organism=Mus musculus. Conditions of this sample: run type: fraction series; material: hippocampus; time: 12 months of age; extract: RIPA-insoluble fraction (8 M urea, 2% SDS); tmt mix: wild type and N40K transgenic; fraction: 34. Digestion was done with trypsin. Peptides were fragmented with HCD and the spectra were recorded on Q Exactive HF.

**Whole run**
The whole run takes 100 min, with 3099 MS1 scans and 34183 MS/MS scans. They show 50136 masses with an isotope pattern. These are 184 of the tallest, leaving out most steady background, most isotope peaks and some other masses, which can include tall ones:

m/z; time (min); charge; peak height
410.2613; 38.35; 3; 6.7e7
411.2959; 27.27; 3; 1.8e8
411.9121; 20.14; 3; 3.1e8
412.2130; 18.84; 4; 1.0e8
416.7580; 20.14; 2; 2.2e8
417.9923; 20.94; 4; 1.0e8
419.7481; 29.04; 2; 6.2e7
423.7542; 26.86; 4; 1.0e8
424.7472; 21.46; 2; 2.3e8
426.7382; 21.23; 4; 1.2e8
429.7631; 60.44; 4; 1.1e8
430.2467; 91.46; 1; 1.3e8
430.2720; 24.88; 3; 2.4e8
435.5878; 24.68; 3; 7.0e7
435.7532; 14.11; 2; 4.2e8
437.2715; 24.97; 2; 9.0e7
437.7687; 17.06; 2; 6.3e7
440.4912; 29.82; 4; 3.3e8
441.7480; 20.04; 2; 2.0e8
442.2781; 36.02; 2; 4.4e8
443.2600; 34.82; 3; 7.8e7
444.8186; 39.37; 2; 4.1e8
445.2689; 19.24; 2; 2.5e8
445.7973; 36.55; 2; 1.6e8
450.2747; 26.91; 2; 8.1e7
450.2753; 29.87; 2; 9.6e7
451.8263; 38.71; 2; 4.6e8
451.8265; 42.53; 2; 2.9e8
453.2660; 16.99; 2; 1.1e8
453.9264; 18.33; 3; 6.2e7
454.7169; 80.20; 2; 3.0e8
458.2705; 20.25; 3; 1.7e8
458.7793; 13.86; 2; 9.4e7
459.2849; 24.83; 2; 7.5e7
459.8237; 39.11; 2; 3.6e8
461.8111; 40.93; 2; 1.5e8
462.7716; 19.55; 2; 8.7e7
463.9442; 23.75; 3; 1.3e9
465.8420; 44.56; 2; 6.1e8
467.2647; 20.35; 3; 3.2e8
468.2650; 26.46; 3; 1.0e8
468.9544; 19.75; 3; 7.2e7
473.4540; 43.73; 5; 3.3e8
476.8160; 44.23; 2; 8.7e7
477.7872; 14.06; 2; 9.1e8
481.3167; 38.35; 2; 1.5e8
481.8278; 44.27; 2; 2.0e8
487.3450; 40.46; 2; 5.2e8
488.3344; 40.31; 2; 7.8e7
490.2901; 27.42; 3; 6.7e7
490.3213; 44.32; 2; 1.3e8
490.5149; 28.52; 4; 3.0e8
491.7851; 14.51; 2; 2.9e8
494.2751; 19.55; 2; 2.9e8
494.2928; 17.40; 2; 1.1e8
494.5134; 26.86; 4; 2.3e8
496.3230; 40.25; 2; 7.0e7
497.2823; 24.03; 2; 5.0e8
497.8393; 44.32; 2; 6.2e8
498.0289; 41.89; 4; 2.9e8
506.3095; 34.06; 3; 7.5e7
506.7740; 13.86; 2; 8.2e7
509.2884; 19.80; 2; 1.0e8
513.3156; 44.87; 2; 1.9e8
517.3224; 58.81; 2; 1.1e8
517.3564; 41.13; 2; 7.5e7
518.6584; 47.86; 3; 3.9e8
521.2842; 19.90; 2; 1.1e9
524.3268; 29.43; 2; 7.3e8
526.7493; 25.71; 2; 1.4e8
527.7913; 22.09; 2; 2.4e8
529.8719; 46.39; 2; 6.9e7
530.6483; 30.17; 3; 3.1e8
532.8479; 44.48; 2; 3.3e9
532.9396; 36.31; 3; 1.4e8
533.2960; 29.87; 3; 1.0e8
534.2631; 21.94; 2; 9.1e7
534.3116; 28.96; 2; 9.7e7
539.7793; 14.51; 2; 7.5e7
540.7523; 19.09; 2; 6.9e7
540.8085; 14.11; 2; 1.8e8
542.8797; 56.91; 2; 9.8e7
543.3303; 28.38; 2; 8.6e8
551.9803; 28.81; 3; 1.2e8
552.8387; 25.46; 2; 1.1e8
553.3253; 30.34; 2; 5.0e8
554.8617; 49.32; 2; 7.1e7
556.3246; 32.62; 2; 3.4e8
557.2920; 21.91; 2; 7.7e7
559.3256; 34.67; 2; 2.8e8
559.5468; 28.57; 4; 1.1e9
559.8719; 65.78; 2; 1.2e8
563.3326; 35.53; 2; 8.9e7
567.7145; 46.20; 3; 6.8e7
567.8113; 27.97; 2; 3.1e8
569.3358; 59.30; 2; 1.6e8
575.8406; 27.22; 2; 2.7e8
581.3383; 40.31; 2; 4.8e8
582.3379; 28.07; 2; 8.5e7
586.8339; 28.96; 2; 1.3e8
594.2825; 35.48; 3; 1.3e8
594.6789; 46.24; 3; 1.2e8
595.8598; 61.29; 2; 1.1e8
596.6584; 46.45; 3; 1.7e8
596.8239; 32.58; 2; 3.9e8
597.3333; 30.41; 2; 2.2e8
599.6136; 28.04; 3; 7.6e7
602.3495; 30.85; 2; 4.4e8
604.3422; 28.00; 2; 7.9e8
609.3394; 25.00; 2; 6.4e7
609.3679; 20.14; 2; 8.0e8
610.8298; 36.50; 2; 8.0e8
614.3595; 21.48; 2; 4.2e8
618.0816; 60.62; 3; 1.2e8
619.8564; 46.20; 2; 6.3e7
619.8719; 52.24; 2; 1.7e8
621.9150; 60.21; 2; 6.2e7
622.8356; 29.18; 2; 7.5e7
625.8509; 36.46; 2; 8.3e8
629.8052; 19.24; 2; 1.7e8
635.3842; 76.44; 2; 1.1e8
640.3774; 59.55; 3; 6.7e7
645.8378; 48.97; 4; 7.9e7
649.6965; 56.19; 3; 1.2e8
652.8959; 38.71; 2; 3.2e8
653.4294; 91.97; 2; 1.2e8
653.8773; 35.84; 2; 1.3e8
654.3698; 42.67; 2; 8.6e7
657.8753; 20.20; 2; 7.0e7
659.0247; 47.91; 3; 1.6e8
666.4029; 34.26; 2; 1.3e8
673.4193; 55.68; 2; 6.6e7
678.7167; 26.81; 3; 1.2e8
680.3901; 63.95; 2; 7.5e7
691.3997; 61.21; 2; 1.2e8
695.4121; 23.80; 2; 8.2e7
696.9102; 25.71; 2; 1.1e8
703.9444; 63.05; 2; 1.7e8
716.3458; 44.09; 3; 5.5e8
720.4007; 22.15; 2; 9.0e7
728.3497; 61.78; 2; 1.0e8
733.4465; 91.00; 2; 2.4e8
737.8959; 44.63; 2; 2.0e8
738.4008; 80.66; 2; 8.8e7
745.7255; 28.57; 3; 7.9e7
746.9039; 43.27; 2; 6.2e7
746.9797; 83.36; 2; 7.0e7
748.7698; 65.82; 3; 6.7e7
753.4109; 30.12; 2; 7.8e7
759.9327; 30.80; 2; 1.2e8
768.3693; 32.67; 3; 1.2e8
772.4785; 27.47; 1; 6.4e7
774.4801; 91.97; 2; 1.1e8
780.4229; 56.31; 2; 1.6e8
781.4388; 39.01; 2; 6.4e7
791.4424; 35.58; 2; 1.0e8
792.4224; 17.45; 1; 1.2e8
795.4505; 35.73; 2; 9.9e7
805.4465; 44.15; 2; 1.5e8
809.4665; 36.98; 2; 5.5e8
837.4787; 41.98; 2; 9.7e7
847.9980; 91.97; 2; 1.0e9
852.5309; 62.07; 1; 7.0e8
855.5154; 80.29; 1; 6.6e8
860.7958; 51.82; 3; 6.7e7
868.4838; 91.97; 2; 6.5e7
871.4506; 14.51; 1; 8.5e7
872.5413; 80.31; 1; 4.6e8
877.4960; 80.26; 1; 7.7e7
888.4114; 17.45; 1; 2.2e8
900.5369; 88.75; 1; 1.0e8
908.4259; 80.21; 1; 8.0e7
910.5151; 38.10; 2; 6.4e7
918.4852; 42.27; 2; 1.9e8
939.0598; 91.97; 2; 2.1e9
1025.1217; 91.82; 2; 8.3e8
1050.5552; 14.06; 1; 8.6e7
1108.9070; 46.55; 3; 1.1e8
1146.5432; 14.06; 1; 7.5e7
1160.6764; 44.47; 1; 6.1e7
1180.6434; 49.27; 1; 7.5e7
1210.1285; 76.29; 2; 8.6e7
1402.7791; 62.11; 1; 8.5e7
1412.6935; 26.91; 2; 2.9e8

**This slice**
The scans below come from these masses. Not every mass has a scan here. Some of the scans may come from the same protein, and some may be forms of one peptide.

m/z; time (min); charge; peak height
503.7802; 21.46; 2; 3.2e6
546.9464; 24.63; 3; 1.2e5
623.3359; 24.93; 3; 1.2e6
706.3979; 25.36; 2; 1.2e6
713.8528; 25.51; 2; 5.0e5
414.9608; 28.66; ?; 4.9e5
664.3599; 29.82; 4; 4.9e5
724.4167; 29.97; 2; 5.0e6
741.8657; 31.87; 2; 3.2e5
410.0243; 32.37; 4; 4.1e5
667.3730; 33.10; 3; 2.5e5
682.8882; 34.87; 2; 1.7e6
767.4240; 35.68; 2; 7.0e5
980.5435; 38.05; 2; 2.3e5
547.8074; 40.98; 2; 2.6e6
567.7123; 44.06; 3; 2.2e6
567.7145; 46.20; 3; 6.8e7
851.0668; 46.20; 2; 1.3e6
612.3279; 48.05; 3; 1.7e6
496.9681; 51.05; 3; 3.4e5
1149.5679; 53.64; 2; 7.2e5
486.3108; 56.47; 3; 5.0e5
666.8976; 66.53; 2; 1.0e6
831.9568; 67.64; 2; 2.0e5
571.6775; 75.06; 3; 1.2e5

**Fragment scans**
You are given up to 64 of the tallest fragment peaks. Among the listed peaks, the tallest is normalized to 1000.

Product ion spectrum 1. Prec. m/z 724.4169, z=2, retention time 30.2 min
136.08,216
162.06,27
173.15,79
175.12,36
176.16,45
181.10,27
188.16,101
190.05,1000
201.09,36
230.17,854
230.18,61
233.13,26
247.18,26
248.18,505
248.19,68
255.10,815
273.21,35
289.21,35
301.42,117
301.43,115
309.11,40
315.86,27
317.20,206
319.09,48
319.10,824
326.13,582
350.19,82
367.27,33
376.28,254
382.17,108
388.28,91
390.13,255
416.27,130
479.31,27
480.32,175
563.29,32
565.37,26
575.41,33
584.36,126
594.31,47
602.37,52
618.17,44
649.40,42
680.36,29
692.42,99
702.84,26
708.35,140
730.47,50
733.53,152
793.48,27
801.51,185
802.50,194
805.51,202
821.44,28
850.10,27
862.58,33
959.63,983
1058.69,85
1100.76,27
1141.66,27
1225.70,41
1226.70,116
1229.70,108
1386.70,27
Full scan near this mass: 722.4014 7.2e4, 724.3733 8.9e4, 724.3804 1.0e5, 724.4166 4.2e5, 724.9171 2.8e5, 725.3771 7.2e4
Best candidate: (ac)-M(ox)EAVPEK(tmt)K(tmt)
P(correct): 99%
From: Large ribosomal subunit protein uL30 (Rpl7, P14148)
Fragment matches: 162.06: a1, 190.05: b1, 230.17: whole tag, 255.10: b2-CH4SO, 319.10: b2, 326.13: b3-CH4SO, 376.28: y1, 390.13: b3, 480.32: y4++, 565.37: y6++, 584.36: internal PEK(tmt), 692.42: parent-CH4SO++, 733.53: y2, 862.58: y3, 959.63: y4, 1058.69: y5

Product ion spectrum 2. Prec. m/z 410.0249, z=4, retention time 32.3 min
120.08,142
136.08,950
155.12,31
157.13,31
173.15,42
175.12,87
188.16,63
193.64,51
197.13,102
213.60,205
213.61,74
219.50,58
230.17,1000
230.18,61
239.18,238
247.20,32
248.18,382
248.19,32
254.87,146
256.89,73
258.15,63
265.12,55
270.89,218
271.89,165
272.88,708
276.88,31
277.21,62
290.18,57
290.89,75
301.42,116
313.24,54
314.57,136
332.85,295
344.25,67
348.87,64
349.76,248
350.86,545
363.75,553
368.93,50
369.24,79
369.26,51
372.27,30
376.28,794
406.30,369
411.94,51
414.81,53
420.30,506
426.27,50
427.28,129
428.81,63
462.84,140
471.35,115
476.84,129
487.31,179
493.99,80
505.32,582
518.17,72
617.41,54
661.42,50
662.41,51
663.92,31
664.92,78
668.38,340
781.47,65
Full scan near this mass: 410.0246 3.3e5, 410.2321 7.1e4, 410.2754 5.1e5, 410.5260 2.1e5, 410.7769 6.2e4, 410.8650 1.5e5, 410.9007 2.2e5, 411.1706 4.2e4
Best candidate: (tmt)-RK(tmt)LIYEK(tmt)
P(correct): 99%
From: Large ribosomal subunit protein uL30 (Rpl7, P14148)
Fragment matches: 136.08: imm(Y), 193.64: b1++, 230.17: whole tag, 363.75: b2-NH3++, 372.27: b2++, 376.28: y1, 420.30: b3-NH3++, 428.81: b3++, 476.84: b4-NH3++, 487.31: y2-H2O, 505.32: y2, 617.41: y6-H2O++, 668.38: y3, 781.47: y4

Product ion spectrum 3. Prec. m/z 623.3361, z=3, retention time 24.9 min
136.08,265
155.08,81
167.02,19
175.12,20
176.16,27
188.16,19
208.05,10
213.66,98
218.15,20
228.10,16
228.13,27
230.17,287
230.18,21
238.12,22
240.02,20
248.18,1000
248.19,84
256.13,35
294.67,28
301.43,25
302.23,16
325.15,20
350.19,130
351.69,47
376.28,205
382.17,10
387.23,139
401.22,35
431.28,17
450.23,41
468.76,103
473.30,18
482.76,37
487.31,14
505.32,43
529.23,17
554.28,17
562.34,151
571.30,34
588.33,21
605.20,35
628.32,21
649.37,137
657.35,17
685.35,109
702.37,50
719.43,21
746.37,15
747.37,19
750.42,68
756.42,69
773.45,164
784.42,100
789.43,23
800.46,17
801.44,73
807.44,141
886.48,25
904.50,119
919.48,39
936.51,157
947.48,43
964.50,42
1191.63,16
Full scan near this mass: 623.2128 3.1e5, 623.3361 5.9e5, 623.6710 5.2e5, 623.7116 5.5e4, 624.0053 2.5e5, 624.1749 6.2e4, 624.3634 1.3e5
Best candidate: (tmt)-SRN(deam)GGVYPGTSGEK(tmt)
P(correct): 99%
From: Isoform 12 of Potassium voltage-gated channel subfamily KQT member 2 (Kcnq2, Q9Z351-12) (or a close relative)
Fragment matches: 136.08: imm(Y), 230.17: whole tag, 238.12: internal PGT-H2O, 256.13: internal PGT, 294.67: b3++, 351.69: b5++, 376.28: y1, 401.22: b6++, 473.30: b2, 482.76: b7++, 487.31: y2-H2O, 505.32: y2, 529.23: internal PGTSGE, 562.34: y3, 571.30: b3-NH3, 588.33: b3, 628.32: b4-NH3, 649.37: y4, 685.35: b5-NH3, 702.37: b5, 750.42: y5, 773.45: a6, 784.42: b6-NH3, 789.43: y6-H2O, 801.44: b6, 807.44: y6, 886.48: y7-H2O, 904.50: y7, 936.51: a7, 947.48: b7-NH3, 964.50: b7

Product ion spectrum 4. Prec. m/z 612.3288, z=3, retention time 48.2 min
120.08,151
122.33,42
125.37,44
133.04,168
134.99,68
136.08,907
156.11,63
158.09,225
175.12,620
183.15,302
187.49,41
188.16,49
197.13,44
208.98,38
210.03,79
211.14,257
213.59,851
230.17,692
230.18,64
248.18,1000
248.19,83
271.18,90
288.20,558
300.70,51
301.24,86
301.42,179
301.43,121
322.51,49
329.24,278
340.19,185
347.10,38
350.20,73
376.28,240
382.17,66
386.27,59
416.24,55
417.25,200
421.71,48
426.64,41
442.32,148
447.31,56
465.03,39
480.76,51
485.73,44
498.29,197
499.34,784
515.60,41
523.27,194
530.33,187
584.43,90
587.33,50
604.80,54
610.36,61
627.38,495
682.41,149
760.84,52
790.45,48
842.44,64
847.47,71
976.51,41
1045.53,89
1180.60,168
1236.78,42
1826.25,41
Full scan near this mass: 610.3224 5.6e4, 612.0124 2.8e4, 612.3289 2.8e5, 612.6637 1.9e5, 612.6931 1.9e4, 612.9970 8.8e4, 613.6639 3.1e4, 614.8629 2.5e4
Best candidate: (tmt)-RELAC(cam)EGYPIELR
P(correct): 99%
From: Adhesion G protein-coupled receptor L1 (Adgrl1, Q80TR1)
Fragment matches: 133.04: imm(C(cam)), 136.08: imm(Y), 158.09: y1-NH3, 175.12: y1, 230.17: whole tag, 271.18: y2-NH3, 288.20: y2, 340.19: internal PIE, 347.10: internal C(cam)EG, 386.27: b1, 417.25: y3, 498.29: b2-NH3, 523.27: b7++, 530.33: y4, 604.80: b8++, 610.36: y5-NH3, 627.38: y5, 682.41: b4-NH3, 790.45: y6, 842.44: b5-NH3, 847.47: y7, 976.51: y8, 1045.53: b7

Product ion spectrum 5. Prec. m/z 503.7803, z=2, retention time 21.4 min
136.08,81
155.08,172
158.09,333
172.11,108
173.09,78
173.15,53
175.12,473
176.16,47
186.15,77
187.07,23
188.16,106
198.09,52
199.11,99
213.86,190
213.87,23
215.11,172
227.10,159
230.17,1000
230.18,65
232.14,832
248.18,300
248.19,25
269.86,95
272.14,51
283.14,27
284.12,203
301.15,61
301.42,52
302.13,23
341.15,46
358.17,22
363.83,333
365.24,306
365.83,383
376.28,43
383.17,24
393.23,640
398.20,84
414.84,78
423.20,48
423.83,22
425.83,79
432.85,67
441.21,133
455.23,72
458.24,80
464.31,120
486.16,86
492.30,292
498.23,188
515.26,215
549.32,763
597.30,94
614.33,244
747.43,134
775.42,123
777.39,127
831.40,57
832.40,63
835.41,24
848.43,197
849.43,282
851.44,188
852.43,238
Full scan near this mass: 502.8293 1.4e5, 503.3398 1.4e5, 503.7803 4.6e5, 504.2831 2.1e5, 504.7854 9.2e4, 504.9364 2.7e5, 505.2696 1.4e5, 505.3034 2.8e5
Best candidate: (tmt)-YVGPEGR
P(correct): 98%
From: TBC1 domain family member 17 (Tbc1d17, Q8BYH7)
Fragment matches: 136.08: imm(Y), 155.08: internal GP, 158.09: y1-NH3, 175.12: y1, 187.07: internal EG, 199.11: internal PE-CO, 215.11: y2-NH3, 227.10: internal PE, 230.17: whole tag, 232.14: y2, 284.12: internal GPE, 341.15: internal GPEG, 365.24: a1, 393.23: b1, 441.21: y4-NH3, 458.24: y4, 464.31: a2, 492.30: b2, 498.23: y5-NH3, 515.26: y5, 549.32: b3, 597.30: y6-NH3, 614.33: y6, 747.43: a5, 775.42: b5

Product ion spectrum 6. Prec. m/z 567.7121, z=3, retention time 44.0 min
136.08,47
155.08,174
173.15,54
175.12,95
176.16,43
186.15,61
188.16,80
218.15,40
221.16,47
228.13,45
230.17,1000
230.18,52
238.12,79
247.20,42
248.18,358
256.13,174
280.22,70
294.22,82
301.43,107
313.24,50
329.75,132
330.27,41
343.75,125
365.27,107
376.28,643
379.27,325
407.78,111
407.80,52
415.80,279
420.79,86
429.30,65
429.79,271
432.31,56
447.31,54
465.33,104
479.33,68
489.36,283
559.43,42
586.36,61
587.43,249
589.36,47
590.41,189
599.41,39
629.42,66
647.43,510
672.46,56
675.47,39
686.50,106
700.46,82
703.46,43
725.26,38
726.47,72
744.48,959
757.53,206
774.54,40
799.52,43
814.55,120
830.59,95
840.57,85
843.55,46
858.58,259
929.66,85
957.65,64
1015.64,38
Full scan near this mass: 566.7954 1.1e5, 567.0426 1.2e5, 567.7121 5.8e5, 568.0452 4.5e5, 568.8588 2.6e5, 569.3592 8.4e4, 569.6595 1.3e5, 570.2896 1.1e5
Best candidate: (tmt)-K(tmt)VATVPGTLK(tmt)
P(correct): 99%
From: Large ribosomal subunit protein uL30 (Rpl7, P14148)
Fragment matches: 155.08: internal PG, 230.17: whole tag, 238.12: internal PGT-H2O, 256.13: internal PGT, 294.22: b1++, 343.75: b2++, 376.28: y1, 379.27: b3++, 420.79: b4-H2O++, 429.79: b4++, 479.33: b5++, 489.36: y2, 559.43: a1, 587.43: b1, 590.41: y3, 629.42: y4-H2O, 647.43: y4, 686.50: b2, 726.47: y5-H2O, 744.48: y5, 757.53: b3, 830.59: a4, 840.57: b4-H2O, 843.55: y6, 858.58: b4, 929.66: a5, 957.65: b5, 1015.64: y8

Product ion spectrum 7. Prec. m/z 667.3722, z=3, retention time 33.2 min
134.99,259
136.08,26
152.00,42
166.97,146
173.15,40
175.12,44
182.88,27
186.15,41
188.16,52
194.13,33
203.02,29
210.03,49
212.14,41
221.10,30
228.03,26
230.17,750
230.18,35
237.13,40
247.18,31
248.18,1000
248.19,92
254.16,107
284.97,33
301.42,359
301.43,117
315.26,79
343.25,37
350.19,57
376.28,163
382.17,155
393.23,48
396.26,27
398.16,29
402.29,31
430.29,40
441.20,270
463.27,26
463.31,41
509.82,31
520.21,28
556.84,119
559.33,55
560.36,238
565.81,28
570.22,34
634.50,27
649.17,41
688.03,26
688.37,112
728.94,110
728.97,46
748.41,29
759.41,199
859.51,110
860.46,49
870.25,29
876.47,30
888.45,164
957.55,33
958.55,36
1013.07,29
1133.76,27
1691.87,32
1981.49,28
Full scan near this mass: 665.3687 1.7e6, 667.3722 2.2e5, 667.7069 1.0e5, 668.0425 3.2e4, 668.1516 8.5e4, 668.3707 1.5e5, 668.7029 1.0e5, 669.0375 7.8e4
Best candidate: (tmt)-LSEEAEPRPTTPSK(tmt)
P(correct): 99%
From: Serine/threonine-protein kinase 10 (Stk10, O55098)
Fragment matches: 230.17: whole tag, 315.26: a1, 343.25: b1, 376.28: y1, 402.29: a2, 430.29: b2, 463.31: y2, 556.84: y8++, 559.33: b3, 560.36: y3, 688.37: b4, 759.41: b5, 859.51: y6, 860.46: a6, 888.45: b6

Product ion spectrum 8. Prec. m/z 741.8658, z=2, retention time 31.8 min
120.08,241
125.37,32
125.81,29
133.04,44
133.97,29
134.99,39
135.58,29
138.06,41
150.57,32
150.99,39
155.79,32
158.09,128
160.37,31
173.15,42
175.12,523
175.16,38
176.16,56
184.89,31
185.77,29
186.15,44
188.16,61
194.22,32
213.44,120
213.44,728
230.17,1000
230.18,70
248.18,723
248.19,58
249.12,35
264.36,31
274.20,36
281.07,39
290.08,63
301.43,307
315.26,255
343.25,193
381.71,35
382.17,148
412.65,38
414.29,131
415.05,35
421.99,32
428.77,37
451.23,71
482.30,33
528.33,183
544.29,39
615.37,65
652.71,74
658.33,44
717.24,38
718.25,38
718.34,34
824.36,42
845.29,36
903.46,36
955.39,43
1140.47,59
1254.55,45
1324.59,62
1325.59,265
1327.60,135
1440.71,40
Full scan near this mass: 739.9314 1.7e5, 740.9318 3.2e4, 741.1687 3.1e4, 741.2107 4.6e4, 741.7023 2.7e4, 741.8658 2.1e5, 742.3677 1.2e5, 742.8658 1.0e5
Best candidate: (tmt)-LANSQC(cam)EFER
P(correct): 99%
From: Bromodomain-containing protein 7 (Brd7, O88665)
Fragment matches: 120.08: imm(F), 133.04: imm(C(cam)), 158.09: y1-NH3, 175.12: y1, 230.17: whole tag, 315.26: a1, 343.25: b1, 414.29: b2, 451.23: y3, 528.33: b3, 615.37: b4, 903.46: b6, 955.39: y7, 1140.47: y9

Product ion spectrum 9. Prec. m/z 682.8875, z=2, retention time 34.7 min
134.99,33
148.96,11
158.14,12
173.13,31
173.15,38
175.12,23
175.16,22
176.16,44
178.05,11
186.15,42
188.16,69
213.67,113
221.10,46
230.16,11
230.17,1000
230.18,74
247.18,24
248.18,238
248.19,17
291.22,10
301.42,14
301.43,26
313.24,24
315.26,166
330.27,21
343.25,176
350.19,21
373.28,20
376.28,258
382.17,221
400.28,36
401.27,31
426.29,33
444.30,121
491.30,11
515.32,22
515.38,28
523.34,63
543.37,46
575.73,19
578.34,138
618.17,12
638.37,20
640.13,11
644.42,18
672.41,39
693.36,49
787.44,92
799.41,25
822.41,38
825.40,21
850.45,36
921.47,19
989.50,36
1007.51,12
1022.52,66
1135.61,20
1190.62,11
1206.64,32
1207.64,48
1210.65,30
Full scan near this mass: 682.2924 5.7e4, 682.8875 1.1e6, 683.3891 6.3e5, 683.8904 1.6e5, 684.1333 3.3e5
Best candidate: (tmt)-ITVEDSDK(tmt)
P(correct): 99%
From: Mitochondrial disaggregase (Clpb, Q60649)
Fragment matches: 230.17: whole tag, 315.26: a1, 343.25: b1, 376.28: y1, 426.29: b2-H2O, 444.30: b2, 491.30: y2, 515.38: a3, 543.37: b3, 578.34: y3, 644.42: a4, 672.41: b4, 693.36: y4, 787.44: b5, 822.41: y5, 921.47: y6, 989.50: b7, 1022.52: y7

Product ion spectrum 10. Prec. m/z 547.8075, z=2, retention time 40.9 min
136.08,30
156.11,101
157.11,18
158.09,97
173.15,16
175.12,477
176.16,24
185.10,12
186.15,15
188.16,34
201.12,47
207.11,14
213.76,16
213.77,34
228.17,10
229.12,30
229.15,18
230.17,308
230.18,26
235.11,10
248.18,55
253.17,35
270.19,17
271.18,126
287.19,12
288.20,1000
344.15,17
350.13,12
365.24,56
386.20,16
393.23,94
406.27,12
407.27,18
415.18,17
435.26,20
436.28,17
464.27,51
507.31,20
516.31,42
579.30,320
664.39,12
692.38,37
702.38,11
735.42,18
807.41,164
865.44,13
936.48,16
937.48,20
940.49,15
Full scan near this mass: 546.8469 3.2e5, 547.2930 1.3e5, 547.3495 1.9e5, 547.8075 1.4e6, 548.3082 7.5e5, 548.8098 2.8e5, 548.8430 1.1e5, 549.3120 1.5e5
Best candidate: (tmt)-YADIDIR
P(correct): 99%
From: Kinase D-interacting substrate of 220 kDa (Kidins220, E9Q9B7)
Fragment matches: 136.08: imm(Y), 157.11: y1-H2O, 158.09: y1-NH3, 175.12: y1, 201.12: internal DI-CO, 229.12: internal DI, 230.17: whole tag, 270.19: y2-H2O, 271.18: y2-NH3, 288.20: y2, 344.15: internal DID, 365.24: a1, 386.20: y3-NH3, 393.23: b1, 415.18: internal ADID, 436.28: a2, 464.27: b2, 516.31: y4, 579.30: b3, 664.39: a4, 692.38: b4, 702.38: y6, 807.41: b5

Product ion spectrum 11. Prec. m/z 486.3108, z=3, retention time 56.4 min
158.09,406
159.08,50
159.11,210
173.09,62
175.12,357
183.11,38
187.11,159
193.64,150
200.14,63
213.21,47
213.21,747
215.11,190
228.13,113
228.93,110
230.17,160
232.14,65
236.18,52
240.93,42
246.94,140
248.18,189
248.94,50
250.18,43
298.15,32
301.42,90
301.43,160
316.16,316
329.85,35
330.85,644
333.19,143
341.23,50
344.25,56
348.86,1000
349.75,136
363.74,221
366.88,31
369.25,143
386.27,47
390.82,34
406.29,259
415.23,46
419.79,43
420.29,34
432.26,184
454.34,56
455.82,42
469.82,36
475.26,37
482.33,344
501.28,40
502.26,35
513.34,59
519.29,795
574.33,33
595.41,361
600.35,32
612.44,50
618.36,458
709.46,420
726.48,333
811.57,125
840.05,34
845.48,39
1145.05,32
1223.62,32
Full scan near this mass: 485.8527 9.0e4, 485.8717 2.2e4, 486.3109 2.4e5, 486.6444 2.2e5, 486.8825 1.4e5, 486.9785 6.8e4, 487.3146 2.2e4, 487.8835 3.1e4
Best candidate: (tmt)-RLLNIVSVTGR
P(correct): 99%
From: Kinase D-interacting substrate of 220 kDa (Kidins220, E9Q9B7)
Fragment matches: 158.09: y1-NH3, 159.08: internal TG, 159.11: internal VS-CO, 175.12: y1, 187.11: internal VS, 193.64: b1++, 200.14: internal LN-CO, 215.11: y2-NH3, 228.13: internal LN, 230.17: whole tag, 232.14: y2, 250.18: b2++, 316.16: y3-NH3, 333.19: y3, 363.74: b4++, 386.27: b1, 415.23: y4-NH3, 420.29: b5++, 432.26: y4, 469.82: b6++, 482.33: b2-NH3, 501.28: y5-H2O, 502.26: y5-NH3, 513.34: b7++, 519.29: y5, 595.41: b3-NH3, 600.35: y6-H2O, 612.44: b3, 618.36: y6, 709.46: b4-NH3, 726.48: b4, 845.48: y8

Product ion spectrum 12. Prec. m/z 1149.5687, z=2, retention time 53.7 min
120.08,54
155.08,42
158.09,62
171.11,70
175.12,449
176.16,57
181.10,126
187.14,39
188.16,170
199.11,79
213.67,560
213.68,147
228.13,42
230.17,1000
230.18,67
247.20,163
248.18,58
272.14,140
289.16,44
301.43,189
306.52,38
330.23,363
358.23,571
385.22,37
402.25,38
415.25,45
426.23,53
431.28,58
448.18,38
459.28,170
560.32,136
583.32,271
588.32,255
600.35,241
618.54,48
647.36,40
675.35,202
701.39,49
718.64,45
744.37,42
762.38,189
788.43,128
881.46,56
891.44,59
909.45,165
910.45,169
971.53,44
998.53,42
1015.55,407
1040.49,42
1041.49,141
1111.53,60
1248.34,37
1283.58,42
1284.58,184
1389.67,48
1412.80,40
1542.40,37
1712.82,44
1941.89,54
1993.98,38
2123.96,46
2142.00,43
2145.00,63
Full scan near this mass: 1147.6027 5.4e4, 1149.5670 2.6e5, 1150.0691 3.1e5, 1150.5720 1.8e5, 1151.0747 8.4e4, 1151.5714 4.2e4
Best candidate: (tmt)-QTESSFMAGDINSTPTLNR
P(correct): 99%
From: Adhesion G protein-coupled receptor L1 (Adgrl1, Q80TR1)
Fragment matches: 120.08: imm(F), 158.09: y1-NH3, 171.11: internal TP-CO, 175.12: y1, 181.10: internal TP-H2O, 199.11: internal TP, 228.13: internal IN, 230.17: whole tag, 272.14: y2-NH3, 289.16: y2, 330.23: a1, 358.23: b1, 385.22: y3-NH3, 402.25: y3, 426.23: internal PTLN, 431.28: a2, 459.28: b2, 560.32: a3, 583.32: y5-NH3, 588.32: b3, 600.35: y5, 647.36: a4, 675.35: b4, 701.39: y6, 744.37: b5-H2O, 762.38: b5, 788.43: y7, 881.46: a6, 891.44: b6-H2O, 909.45: b6, 910.45: b6 isotope, 998.53: y9-NH3, 1015.55: y9, 1040.49: b7, 1111.53: b8, 1283.58: b10, 1389.67: y13

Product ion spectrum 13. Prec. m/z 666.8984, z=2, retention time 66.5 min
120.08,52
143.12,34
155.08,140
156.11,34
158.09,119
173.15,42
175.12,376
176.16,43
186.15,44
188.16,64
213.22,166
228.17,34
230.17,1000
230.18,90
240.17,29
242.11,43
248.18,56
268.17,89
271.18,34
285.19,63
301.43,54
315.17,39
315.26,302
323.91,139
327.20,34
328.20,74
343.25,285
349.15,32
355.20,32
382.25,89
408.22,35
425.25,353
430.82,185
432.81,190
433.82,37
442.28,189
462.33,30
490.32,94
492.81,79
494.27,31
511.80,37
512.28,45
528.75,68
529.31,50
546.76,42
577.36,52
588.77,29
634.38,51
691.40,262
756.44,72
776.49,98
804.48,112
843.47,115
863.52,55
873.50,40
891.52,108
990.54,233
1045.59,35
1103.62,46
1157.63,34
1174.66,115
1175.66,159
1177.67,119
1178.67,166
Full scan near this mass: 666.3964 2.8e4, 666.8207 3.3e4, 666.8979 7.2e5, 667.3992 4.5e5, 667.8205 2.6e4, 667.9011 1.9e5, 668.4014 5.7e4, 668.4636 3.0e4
Best candidate: (tmt)-IFSGGLSPGLR
P(correct): 99%
From: TBC1 domain family member 17 (Tbc1d17, Q8BYH7)
Fragment matches: 120.08: imm(F), 155.08: internal PG, 158.09: y1-NH3, 175.12: y1, 230.17: whole tag, 242.11: internal SPG, 268.17: internal PGL, 271.18: y2-NH3, 315.17: internal SGGL, 315.26: a1, 328.20: y3-NH3, 343.25: b1, 349.15: internal FSGG, 355.20: internal GLSP, 425.25: y4-NH3, 442.28: y4, 462.33: a2, 490.32: b2, 512.28: y5-NH3, 529.31: y5, 577.36: b3, 634.38: b4, 691.40: b5, 756.44: y8, 776.49: a6, 804.48: b6, 843.47: y9, 863.52: a7, 873.50: b7-H2O, 891.52: b7, 990.54: y10, 1045.59: b9

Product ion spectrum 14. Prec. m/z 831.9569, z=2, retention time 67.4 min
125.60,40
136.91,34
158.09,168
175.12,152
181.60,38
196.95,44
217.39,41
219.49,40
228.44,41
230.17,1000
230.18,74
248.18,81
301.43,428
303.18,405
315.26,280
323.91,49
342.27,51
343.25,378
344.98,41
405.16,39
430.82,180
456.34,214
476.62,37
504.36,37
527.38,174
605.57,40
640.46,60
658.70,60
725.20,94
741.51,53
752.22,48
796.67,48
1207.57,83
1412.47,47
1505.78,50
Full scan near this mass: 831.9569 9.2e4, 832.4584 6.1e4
Best candidate: (tmt)-ILALTSAQMSDAGR
P(correct): 90%
From: Hemicentin-1 (Hmcn1, D3YXG0)
Fragment matches: 158.09: y1-NH3, 175.12: y1, 230.17: whole tag, 303.18: y3, 315.26: a1, 343.25: b1, 456.34: b2, 527.38: b3, 640.46: b4, 741.51: b5, 1207.57: y12

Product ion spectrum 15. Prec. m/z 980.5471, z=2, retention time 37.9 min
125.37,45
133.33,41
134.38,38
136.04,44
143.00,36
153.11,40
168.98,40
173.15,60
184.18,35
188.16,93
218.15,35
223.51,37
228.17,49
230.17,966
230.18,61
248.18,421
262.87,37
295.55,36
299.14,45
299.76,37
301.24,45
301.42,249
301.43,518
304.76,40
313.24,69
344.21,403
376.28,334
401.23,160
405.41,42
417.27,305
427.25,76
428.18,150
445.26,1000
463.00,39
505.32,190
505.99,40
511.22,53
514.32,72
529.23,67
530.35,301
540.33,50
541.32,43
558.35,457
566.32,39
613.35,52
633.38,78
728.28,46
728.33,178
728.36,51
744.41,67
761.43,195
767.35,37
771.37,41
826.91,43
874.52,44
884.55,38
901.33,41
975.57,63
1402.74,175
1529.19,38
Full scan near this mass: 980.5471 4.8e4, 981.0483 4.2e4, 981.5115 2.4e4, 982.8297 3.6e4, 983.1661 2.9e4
Best candidate: (tmt)-NTLPSNETIQQEK(tmt)
P(correct): 99%
From: Thymosin beta (Tmsb15b1, A2AF33)
Fragment matches: 230.17: whole tag, 299.14: internal PSN, 344.21: b1, 376.28: y1, 417.27: a2, 427.25: b2-H2O, 428.18: internal PSNE, 445.26: b2, 505.32: y2, 529.23: internal PSNET, 530.35: a3, 540.33: b3-H2O, 541.32: b3-NH3, 558.35: b3, 633.38: y3, 744.41: y4-NH3, 761.43: y4, 874.52: y5, 975.57: y6, 1402.74: y10

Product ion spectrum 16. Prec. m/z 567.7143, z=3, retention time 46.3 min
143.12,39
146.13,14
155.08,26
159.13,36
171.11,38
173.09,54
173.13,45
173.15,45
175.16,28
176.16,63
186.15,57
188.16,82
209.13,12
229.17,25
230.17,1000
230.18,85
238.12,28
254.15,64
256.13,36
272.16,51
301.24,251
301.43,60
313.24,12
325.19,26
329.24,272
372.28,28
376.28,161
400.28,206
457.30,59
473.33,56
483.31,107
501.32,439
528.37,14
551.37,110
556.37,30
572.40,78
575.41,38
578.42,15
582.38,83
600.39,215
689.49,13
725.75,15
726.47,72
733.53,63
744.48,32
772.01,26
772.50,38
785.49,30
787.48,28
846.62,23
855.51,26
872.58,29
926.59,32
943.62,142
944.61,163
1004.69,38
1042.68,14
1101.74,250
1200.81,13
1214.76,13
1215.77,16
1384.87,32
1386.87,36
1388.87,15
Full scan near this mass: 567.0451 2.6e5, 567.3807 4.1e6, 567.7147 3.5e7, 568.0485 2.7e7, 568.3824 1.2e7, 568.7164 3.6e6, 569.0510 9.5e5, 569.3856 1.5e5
Best candidate: (tmt)-VATVPGTLK(tmt)K(tmt)
P(correct): 99%
From: Large ribosomal subunit protein uL30 (Rpl7, P14148)
Fragment matches: 155.08: internal PG, 173.09: internal AT, 230.17: whole tag, 238.12: internal PGT-H2O, 254.15: internal VPG, 256.13: internal PGT, 272.16: internal ATV, 301.24: a1, 329.24: b1, 372.28: a2, 376.28: y1, 400.28: b2, 473.33: a3, 483.31: b3-H2O, 501.32: b3, 551.37: y6++, 572.40: a4, 582.38: b4-H2O, 600.39: b4, 726.47: internal PGTLK(tmt), 733.53: y2, 846.62: y3, 855.51: b7, 1004.69: y5, 1101.74: y6, 1200.81: y7

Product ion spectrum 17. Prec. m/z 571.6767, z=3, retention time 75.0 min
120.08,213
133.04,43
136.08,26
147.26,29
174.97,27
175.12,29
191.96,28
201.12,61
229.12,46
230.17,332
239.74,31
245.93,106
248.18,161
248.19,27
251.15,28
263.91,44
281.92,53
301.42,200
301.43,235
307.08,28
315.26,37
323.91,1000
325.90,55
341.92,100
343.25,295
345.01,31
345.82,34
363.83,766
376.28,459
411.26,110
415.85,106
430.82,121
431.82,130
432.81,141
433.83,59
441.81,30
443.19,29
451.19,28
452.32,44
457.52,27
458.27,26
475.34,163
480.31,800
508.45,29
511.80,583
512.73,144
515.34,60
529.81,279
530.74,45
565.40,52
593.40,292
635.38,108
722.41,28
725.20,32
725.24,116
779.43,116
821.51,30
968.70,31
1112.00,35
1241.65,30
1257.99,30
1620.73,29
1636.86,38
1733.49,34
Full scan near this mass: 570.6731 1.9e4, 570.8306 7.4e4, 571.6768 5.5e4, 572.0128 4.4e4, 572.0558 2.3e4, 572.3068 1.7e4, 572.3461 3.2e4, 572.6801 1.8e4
Best candidate: (tmt)-LHLIDLGSC(cam)VK(tmt)
P(correct): 99%
From: Kinesin-like protein KIF26B (Kif26b, Q7TNC6)
Fragment matches: 133.04: imm(C(cam)), 230.17: whole tag, 315.26: a1, 343.25: b1, 376.28: y1, 411.26: b5++, 452.32: a2, 475.34: y2, 480.31: b2, 565.40: a3, 593.40: b3, 635.38: y3, 722.41: y4, 779.43: y5, 821.51: b5

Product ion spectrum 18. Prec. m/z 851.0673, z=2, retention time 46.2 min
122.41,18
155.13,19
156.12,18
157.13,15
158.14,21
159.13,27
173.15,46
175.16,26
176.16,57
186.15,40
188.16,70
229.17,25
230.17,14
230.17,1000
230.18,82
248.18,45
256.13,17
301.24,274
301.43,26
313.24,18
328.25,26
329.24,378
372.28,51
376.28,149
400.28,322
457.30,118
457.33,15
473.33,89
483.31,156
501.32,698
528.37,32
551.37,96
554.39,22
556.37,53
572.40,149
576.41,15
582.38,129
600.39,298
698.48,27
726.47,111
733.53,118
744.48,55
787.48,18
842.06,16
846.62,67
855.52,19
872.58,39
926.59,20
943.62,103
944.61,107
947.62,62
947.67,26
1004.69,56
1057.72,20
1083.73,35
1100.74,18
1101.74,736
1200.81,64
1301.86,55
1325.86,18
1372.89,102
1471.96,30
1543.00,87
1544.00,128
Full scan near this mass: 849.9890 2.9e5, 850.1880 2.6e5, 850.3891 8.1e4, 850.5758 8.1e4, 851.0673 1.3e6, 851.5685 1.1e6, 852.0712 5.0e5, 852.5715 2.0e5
The same neutral mass as scan 16, at another charge and at about the same time. Recurring here: that scan's b7, y1, y2, y3, y5, y6, y6++ and y7.
Best candidate: (tmt)-VATVPGTLK(tmt)K(tmt)
P(correct): 99%
From: Large ribosomal subunit protein uL30 (Rpl7, P14148)
Fragment matches: 230.17: whole tag, 256.13: internal PGT, 301.24: a1, 329.24: b1, 372.28: a2, 376.28: y1, 400.28: b2, 473.33: a3, 483.31: b3-H2O, 501.32: b3, 551.37: y6++, 572.40: a4, 582.38: b4-H2O, 600.39: b4, 726.47: internal PGTLK(tmt), 733.53: y2, 842.06: parent-H2O++, 846.62: y3, 855.52: b7, 947.67: y4, 1004.69: y5, 1083.73: y6-H2O, 1101.74: y6, 1200.81: y7, 1301.86: y8, 1325.86: b9, 1372.89: y9

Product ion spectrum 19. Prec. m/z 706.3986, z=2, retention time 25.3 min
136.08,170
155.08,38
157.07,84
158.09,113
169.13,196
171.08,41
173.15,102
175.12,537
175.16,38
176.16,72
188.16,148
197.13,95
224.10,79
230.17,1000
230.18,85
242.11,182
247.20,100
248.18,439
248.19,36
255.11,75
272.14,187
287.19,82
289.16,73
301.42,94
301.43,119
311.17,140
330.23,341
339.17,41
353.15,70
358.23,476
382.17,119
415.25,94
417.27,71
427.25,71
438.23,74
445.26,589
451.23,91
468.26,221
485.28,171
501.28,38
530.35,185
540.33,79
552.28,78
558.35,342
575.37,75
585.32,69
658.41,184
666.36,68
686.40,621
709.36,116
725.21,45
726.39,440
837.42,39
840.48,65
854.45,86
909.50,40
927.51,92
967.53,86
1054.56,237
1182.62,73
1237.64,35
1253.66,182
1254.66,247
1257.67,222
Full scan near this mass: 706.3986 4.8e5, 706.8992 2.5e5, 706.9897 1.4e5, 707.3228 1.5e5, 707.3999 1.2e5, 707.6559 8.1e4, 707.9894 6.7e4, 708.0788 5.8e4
Best candidate: (tmt)-QSIQPGSPVNR
P(correct): 99%
From: Plexin-B1 (Plxnb1, Q8CJH3)
Fragment matches: 155.08: internal PG, 158.09: y1-NH3, 169.13: internal PV-CO, 175.12: y1, 197.13: internal PV, 224.10: internal PGS-H2O, 230.17: whole tag, 242.11: internal PGS, 272.14: y2-NH3, 289.16: y2, 311.17: internal PVN, 330.23: a1, 339.17: internal PGSP, 358.23: b1, 417.27: a2, 427.25: b2-H2O, 438.23: internal PGSPV, 445.26: b2, 468.26: y4-NH3, 485.28: y4, 530.35: a3, 540.33: b3-H2O, 552.28: internal PGSPVN, 558.35: b3, 658.41: a4, 686.40: b4, 709.36: y7-NH3, 726.39: y7, 837.42: y8-NH3, 840.48: b6, 854.45: y8, 909.50: b7-H2O, 927.51: b7, 967.53: y9, 1054.56: y10

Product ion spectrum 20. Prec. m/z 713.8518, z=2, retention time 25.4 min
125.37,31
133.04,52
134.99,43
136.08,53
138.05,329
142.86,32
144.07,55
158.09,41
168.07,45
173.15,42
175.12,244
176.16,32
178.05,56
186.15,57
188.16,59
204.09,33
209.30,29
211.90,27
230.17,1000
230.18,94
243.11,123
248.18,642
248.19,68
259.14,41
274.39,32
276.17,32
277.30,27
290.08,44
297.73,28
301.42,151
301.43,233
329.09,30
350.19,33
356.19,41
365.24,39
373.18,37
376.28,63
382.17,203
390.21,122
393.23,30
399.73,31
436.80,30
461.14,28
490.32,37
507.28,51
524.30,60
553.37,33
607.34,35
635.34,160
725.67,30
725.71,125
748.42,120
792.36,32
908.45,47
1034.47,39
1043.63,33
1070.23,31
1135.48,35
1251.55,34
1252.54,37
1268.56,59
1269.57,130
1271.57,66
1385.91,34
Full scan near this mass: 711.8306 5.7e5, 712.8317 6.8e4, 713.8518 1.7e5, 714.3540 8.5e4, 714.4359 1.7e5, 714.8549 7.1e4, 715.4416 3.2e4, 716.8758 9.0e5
Best candidate: (tmt)-YNQIC(cam)ENTR
P(correct): 99%
From: Hemicentin-1 (Hmcn1, D3YXG0)
Fragment matches: 133.04: imm(C(cam)), 136.08: imm(Y), 158.09: y1-NH3, 175.12: y1, 230.17: whole tag, 259.14: y2-NH3, 276.17: y2, 365.24: a1, 373.18: y3-NH3, 390.21: y3, 393.23: b1, 507.28: b2, 607.34: a3, 635.34: b3, 748.42: b4, 792.36: y6, 908.45: b5, 1034.47: y8

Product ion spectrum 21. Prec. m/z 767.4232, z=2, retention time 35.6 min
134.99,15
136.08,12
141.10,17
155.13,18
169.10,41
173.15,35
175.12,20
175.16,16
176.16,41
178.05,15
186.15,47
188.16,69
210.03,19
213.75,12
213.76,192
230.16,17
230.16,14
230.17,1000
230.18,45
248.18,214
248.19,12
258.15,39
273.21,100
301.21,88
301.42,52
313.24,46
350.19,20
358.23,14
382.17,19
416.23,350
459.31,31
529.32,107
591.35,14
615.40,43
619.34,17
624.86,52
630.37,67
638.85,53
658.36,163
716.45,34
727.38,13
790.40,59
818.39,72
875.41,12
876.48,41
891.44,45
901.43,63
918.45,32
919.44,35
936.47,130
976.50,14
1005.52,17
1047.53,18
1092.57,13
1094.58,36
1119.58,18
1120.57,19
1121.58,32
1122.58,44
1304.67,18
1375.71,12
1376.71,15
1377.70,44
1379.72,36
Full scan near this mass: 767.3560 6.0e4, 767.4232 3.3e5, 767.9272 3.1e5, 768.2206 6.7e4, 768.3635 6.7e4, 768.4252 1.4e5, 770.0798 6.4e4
Best candidate: (tmt)-ADLEC(cam)TK(tmt)PAA
P(correct): 99%
From: Complement C3 (C3, P01027)
Fragment matches: 230.17: whole tag, 258.15: y3, 273.21: a1, 301.21: b1, 416.23: b2, 529.32: b3, 615.40: y4, 619.34: internal C(cam)TK(tmt), 630.37: a4, 638.85: b7++, 658.36: b4, 716.45: y5, 790.40: a5, 818.39: b5, 876.48: y6, 891.44: a6, 901.43: b6-H2O, 919.44: b6, 1005.52: y7

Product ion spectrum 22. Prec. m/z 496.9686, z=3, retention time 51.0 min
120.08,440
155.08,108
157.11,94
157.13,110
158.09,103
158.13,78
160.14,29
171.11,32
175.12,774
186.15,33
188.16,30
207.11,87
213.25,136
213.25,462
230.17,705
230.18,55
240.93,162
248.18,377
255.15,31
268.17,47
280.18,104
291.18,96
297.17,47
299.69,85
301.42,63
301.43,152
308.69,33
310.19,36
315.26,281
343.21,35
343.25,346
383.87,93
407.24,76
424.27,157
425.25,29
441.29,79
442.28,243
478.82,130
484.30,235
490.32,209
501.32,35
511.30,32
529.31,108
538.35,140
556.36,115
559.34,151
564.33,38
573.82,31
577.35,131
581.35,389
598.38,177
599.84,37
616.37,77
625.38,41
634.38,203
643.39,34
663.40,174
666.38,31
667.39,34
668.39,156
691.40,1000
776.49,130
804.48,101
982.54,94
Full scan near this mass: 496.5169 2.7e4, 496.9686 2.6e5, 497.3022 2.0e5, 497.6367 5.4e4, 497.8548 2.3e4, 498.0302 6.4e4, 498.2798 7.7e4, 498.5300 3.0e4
Relative to scan 13, this peptide measures about 156.10 Da heavier. The peaks in common include that scan's b1, b2, b3, b4, b5, b6 and y1. Moved by the same mass: scan 13's y4 to 598.38 (y5 here).
Best candidate: (tmt)-IFSGGLSPGLRR
P(correct): 99%
From: TBC1 domain family member 17 (Tbc1d17, Q8BYH7)
Fragment matches: 120.08: imm(F), 155.08: internal PG, 157.11: y1-H2O, 158.09: y1-NH3, 171.11: internal GL, 175.12: y1, 230.17: whole tag, 268.17: internal PGL, 291.18: y5-NH3++, 299.69: y5++, 315.26: a1, 343.21: y6++, 343.25: b1, 424.27: internal PGLR, 484.30: y4-NH3, 490.32: b2, 501.32: y4, 559.34: b3-H2O, 573.82: y11++, 577.35: b3, 581.35: y5-NH3, 598.38: y5, 616.37: b4-H2O, 634.38: b4, 663.40: a5, 667.39: y6-H2O, 668.39: y6-NH3, 691.40: b5, 776.49: a6, 804.48: b6, 982.54: y10-NH3

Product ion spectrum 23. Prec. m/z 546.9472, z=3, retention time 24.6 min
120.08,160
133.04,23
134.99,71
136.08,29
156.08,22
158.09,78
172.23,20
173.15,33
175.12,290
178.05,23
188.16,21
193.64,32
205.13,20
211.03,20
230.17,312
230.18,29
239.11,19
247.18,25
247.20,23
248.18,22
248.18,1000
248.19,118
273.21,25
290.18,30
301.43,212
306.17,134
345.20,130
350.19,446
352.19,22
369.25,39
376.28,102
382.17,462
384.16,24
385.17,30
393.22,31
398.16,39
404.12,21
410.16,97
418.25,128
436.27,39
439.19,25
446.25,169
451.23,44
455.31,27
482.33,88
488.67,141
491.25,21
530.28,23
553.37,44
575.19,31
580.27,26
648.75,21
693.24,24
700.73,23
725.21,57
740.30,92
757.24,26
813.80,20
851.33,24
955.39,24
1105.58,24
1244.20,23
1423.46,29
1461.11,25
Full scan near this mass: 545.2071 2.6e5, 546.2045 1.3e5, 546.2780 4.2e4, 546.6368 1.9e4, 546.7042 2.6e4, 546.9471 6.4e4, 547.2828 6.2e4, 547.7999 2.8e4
Compared with scan 8, this peptide measures about 156.10 Da heavier. Shared peaks include that scan's y1, y3 and y7.
Best candidate: (tmt)-RLANSQC(cam)EFER
P(correct): 95%
From: Bromodomain-containing protein 7 (Brd7, O88665)
Fragment matches: 120.08: imm(F), 133.04: imm(C(cam)), 158.09: y1-NH3, 175.12: y1, 193.64: b1++, 230.17: whole tag, 451.23: y3, 482.33: b2-NH3, 530.28: b7++, 553.37: b3-NH3, 580.27: y4, 740.30: y5, 851.33: y6-NH3, 955.39: y7

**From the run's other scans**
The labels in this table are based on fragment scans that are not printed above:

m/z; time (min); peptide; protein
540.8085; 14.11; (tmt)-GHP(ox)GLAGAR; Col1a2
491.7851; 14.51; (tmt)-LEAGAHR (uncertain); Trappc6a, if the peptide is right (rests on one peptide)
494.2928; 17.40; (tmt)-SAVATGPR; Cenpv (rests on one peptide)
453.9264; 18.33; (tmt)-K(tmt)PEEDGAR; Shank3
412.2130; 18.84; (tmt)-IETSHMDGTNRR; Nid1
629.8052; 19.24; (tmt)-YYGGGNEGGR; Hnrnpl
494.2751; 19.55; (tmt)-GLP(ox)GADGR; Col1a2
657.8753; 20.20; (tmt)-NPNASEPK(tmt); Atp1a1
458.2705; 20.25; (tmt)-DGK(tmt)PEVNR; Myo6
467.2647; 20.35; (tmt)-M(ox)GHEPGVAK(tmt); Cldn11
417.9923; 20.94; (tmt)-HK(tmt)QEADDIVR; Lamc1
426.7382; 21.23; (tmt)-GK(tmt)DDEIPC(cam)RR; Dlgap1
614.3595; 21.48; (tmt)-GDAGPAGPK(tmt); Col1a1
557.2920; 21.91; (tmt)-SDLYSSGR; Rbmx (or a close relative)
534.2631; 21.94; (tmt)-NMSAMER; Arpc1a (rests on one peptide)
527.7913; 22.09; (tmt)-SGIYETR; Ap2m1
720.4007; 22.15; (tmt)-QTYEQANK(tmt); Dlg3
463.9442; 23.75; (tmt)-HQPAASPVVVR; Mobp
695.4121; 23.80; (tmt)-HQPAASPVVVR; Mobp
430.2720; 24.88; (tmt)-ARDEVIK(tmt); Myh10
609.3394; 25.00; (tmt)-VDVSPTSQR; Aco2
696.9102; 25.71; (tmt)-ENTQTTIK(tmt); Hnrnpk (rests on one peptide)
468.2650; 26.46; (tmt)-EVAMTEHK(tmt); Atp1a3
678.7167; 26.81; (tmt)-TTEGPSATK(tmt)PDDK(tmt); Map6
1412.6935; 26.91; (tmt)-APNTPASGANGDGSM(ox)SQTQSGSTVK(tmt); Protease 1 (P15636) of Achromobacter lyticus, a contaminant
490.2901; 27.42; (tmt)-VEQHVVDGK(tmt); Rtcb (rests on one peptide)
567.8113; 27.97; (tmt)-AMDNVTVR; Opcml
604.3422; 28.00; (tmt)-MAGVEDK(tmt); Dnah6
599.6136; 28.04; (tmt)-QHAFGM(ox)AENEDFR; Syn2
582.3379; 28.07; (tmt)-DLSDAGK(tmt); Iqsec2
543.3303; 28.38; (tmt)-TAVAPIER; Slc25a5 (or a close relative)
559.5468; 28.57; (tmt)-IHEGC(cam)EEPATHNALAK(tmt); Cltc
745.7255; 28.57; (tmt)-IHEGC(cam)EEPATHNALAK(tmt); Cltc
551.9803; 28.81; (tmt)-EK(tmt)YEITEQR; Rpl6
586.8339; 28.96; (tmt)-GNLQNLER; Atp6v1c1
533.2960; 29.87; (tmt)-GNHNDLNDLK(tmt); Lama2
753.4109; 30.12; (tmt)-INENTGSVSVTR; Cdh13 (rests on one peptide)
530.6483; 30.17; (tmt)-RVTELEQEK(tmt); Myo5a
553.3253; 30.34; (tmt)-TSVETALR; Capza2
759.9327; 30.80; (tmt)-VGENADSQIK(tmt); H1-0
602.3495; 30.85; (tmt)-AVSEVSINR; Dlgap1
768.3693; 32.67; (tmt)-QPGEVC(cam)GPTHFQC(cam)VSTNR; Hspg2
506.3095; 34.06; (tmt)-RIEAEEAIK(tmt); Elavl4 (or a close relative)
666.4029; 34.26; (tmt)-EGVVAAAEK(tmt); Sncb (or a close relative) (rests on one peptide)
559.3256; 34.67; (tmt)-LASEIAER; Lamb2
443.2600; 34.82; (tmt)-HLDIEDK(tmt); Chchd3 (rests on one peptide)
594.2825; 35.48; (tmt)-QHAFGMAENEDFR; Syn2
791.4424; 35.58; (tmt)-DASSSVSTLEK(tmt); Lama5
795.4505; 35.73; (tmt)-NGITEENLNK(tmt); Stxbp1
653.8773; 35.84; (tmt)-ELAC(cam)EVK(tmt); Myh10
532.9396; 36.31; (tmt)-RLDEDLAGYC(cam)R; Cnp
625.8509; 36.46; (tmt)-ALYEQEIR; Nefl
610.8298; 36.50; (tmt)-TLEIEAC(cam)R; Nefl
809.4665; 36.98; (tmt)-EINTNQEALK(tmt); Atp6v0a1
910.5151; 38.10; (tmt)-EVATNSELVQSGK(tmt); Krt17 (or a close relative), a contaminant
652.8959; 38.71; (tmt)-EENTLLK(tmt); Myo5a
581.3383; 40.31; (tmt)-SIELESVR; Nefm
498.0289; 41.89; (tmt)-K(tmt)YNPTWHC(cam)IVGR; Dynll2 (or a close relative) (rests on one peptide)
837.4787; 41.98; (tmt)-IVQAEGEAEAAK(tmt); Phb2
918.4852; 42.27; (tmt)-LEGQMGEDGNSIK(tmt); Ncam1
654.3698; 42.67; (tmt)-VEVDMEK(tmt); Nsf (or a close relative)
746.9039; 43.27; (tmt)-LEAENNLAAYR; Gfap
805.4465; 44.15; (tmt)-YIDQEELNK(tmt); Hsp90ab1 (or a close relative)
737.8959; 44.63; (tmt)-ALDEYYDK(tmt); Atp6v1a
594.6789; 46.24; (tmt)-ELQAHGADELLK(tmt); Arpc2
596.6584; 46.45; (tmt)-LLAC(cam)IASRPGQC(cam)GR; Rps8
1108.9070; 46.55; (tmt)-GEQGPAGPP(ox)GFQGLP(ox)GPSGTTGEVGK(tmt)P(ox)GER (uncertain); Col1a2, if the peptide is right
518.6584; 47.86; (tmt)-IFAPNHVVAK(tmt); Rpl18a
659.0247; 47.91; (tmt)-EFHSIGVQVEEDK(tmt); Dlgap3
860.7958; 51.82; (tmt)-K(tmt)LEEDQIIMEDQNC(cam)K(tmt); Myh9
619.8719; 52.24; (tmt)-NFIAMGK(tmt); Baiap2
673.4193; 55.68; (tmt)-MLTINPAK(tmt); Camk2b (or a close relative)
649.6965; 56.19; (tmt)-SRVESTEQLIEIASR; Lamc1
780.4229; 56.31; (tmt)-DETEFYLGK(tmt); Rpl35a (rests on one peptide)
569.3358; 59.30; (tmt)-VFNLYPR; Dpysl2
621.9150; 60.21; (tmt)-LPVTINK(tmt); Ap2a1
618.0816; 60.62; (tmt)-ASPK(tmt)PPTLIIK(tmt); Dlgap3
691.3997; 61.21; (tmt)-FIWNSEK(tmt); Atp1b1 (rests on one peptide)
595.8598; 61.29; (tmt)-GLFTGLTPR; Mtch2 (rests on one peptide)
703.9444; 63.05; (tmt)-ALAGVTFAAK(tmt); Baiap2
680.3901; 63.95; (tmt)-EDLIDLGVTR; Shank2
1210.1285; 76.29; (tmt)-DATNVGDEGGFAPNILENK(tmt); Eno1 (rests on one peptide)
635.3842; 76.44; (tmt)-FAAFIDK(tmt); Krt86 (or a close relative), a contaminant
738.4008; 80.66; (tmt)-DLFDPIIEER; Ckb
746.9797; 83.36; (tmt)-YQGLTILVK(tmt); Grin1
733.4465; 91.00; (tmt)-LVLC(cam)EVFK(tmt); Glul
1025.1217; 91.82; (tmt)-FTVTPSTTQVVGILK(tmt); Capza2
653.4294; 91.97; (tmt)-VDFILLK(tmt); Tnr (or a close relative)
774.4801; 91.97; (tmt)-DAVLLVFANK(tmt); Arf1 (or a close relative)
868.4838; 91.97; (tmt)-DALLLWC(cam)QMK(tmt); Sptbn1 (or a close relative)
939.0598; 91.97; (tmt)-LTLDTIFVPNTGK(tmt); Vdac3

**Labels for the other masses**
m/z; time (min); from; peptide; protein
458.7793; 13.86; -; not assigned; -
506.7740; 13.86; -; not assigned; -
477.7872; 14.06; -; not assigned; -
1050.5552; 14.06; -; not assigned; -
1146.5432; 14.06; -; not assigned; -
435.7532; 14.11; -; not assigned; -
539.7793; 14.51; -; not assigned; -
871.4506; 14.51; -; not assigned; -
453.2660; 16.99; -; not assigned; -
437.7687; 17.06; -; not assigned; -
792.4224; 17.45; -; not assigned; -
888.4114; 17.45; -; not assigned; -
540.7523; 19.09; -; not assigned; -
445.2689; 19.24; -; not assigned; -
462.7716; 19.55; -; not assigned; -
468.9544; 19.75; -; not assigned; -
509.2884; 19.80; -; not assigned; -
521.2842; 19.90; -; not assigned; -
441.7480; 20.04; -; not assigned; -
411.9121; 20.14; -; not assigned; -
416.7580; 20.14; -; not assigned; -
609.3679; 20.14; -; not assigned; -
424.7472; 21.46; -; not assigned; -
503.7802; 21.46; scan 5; (tmt)-YVGPEGR; Tbc1d17
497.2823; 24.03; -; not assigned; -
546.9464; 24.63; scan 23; (tmt)-RLANSQC(cam)EFER; Brd7
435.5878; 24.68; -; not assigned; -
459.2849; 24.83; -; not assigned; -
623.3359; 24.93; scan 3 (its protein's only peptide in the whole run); (tmt)-SRN(deam)GGVYPGTSGEK(tmt); Kcnq2 (or a close relative) (rests on one peptide)
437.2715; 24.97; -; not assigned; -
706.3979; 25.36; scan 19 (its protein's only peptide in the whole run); (tmt)-QSIQPGSPVNR; Plxnb1 (rests on one peptide)
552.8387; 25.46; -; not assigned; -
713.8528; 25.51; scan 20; (tmt)-YNQIC(cam)ENTR; Hmcn1
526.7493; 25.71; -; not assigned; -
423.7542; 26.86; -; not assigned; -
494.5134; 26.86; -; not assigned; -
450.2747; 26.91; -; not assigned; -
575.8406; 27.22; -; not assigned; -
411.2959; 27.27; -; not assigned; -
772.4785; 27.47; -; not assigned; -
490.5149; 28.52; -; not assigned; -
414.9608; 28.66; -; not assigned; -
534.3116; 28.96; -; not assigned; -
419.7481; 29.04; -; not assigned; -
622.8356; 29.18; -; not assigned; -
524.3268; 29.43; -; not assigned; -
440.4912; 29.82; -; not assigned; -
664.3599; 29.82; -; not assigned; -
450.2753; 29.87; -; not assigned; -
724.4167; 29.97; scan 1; (ac)-M(ox)EAVPEK(tmt)K(tmt); Rpl7
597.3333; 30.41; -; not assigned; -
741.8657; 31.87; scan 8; (tmt)-LANSQC(cam)EFER; Brd7
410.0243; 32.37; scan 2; (tmt)-RK(tmt)LIYEK(tmt); Rpl7
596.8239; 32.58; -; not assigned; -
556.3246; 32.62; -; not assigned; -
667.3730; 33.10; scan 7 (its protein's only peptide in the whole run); (tmt)-LSEEAEPRPTTPSK(tmt); Stk10 (rests on one peptide)
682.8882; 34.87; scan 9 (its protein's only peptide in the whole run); (tmt)-ITVEDSDK(tmt); Clpb (rests on one peptide)
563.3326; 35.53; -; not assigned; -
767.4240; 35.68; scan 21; (tmt)-ADLEC(cam)TK(tmt)PAA; C3
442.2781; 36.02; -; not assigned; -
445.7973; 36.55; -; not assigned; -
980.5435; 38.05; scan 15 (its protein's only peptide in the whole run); (tmt)-NTLPSNETIQQEK(tmt); Tmsb15b1 (rests on one peptide)
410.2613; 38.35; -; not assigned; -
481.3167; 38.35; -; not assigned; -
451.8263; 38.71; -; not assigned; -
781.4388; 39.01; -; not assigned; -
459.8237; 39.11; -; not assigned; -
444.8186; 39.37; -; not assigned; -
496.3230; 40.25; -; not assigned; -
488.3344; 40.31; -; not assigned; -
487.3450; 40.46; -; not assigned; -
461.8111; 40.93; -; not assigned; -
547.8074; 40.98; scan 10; (tmt)-YADIDIR; Kidins220
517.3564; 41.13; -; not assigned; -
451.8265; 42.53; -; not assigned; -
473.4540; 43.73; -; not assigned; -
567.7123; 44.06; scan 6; (tmt)-K(tmt)VATVPGTLK(tmt); Rpl7
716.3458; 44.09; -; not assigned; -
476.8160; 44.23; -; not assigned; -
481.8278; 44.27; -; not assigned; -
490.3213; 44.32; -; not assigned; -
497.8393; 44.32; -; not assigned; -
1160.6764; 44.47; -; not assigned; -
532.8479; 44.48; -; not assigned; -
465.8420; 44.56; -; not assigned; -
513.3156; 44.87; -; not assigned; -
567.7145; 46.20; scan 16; (tmt)-VATVPGTLK(tmt)K(tmt); Rpl7
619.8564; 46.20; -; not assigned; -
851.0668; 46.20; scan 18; (tmt)-VATVPGTLK(tmt)K(tmt); Rpl7
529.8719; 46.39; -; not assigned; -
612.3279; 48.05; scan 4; (tmt)-RELAC(cam)EGYPIELR; Adgrl1
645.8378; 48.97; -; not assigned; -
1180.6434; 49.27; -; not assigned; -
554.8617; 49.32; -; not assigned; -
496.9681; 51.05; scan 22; (tmt)-IFSGGLSPGLRR; Tbc1d17
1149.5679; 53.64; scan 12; (tmt)-QTESSFMAGDINSTPTLNR; Adgrl1
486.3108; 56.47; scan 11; (tmt)-RLLNIVSVTGR; Kidins220
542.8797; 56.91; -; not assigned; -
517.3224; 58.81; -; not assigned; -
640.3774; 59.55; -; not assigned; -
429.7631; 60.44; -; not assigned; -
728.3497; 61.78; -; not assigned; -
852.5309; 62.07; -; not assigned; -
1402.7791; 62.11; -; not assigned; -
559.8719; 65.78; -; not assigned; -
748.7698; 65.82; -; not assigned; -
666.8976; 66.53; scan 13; (tmt)-IFSGGLSPGLR; Tbc1d17
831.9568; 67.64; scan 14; (tmt)-ILALTSAQMSDAGR; Hmcn1
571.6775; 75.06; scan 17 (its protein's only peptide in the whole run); (tmt)-LHLIDLGSC(cam)VK(tmt); Kif26b (rests on one peptide)
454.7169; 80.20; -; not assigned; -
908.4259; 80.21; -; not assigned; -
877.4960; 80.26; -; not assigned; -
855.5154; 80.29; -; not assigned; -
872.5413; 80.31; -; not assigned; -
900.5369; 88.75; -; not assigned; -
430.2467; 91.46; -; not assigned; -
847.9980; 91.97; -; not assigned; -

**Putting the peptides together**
- Scans 1, 2, 6, 16 and 18: 4 peptides of Large ribosomal subunit protein uL30 (Rpl7, P14148). These scans cover residues 1-8, 10-20 and 69-75 of its 270 residues.
- Scans 4 and 12: 2 peptides of Adhesion G protein-coupled receptor L1 (Adgrl1, Q80TR1). These scans cover residues 37-49 and 1154-1172 of its 1466 residues.
- Scans 5, 13 and 22: 3 peptides of TBC1 domain family member 17 (Tbc1d17, Q8BYH7). These scans cover residues 289-295 and 306-317 of its 645 residues.
- Scans 8 and 23: 2 peptides of Bromodomain-containing protein 7 (Brd7, O88665). These scans cover residues 332-342 of its 651 residues.
- Scans 10 and 11: 2 peptides of Kinase D-interacting substrate of 220 kDa (Kidins220, E9Q9B7). These scans cover residues 292-298 and 941-951 of its 1793 residues.
- Scans 14 and 20: 2 peptides of Hemicentin-1 (Hmcn1, D3YXG0). These scans cover residues 2066-2079 and 5284-5292 of its 5634 residues.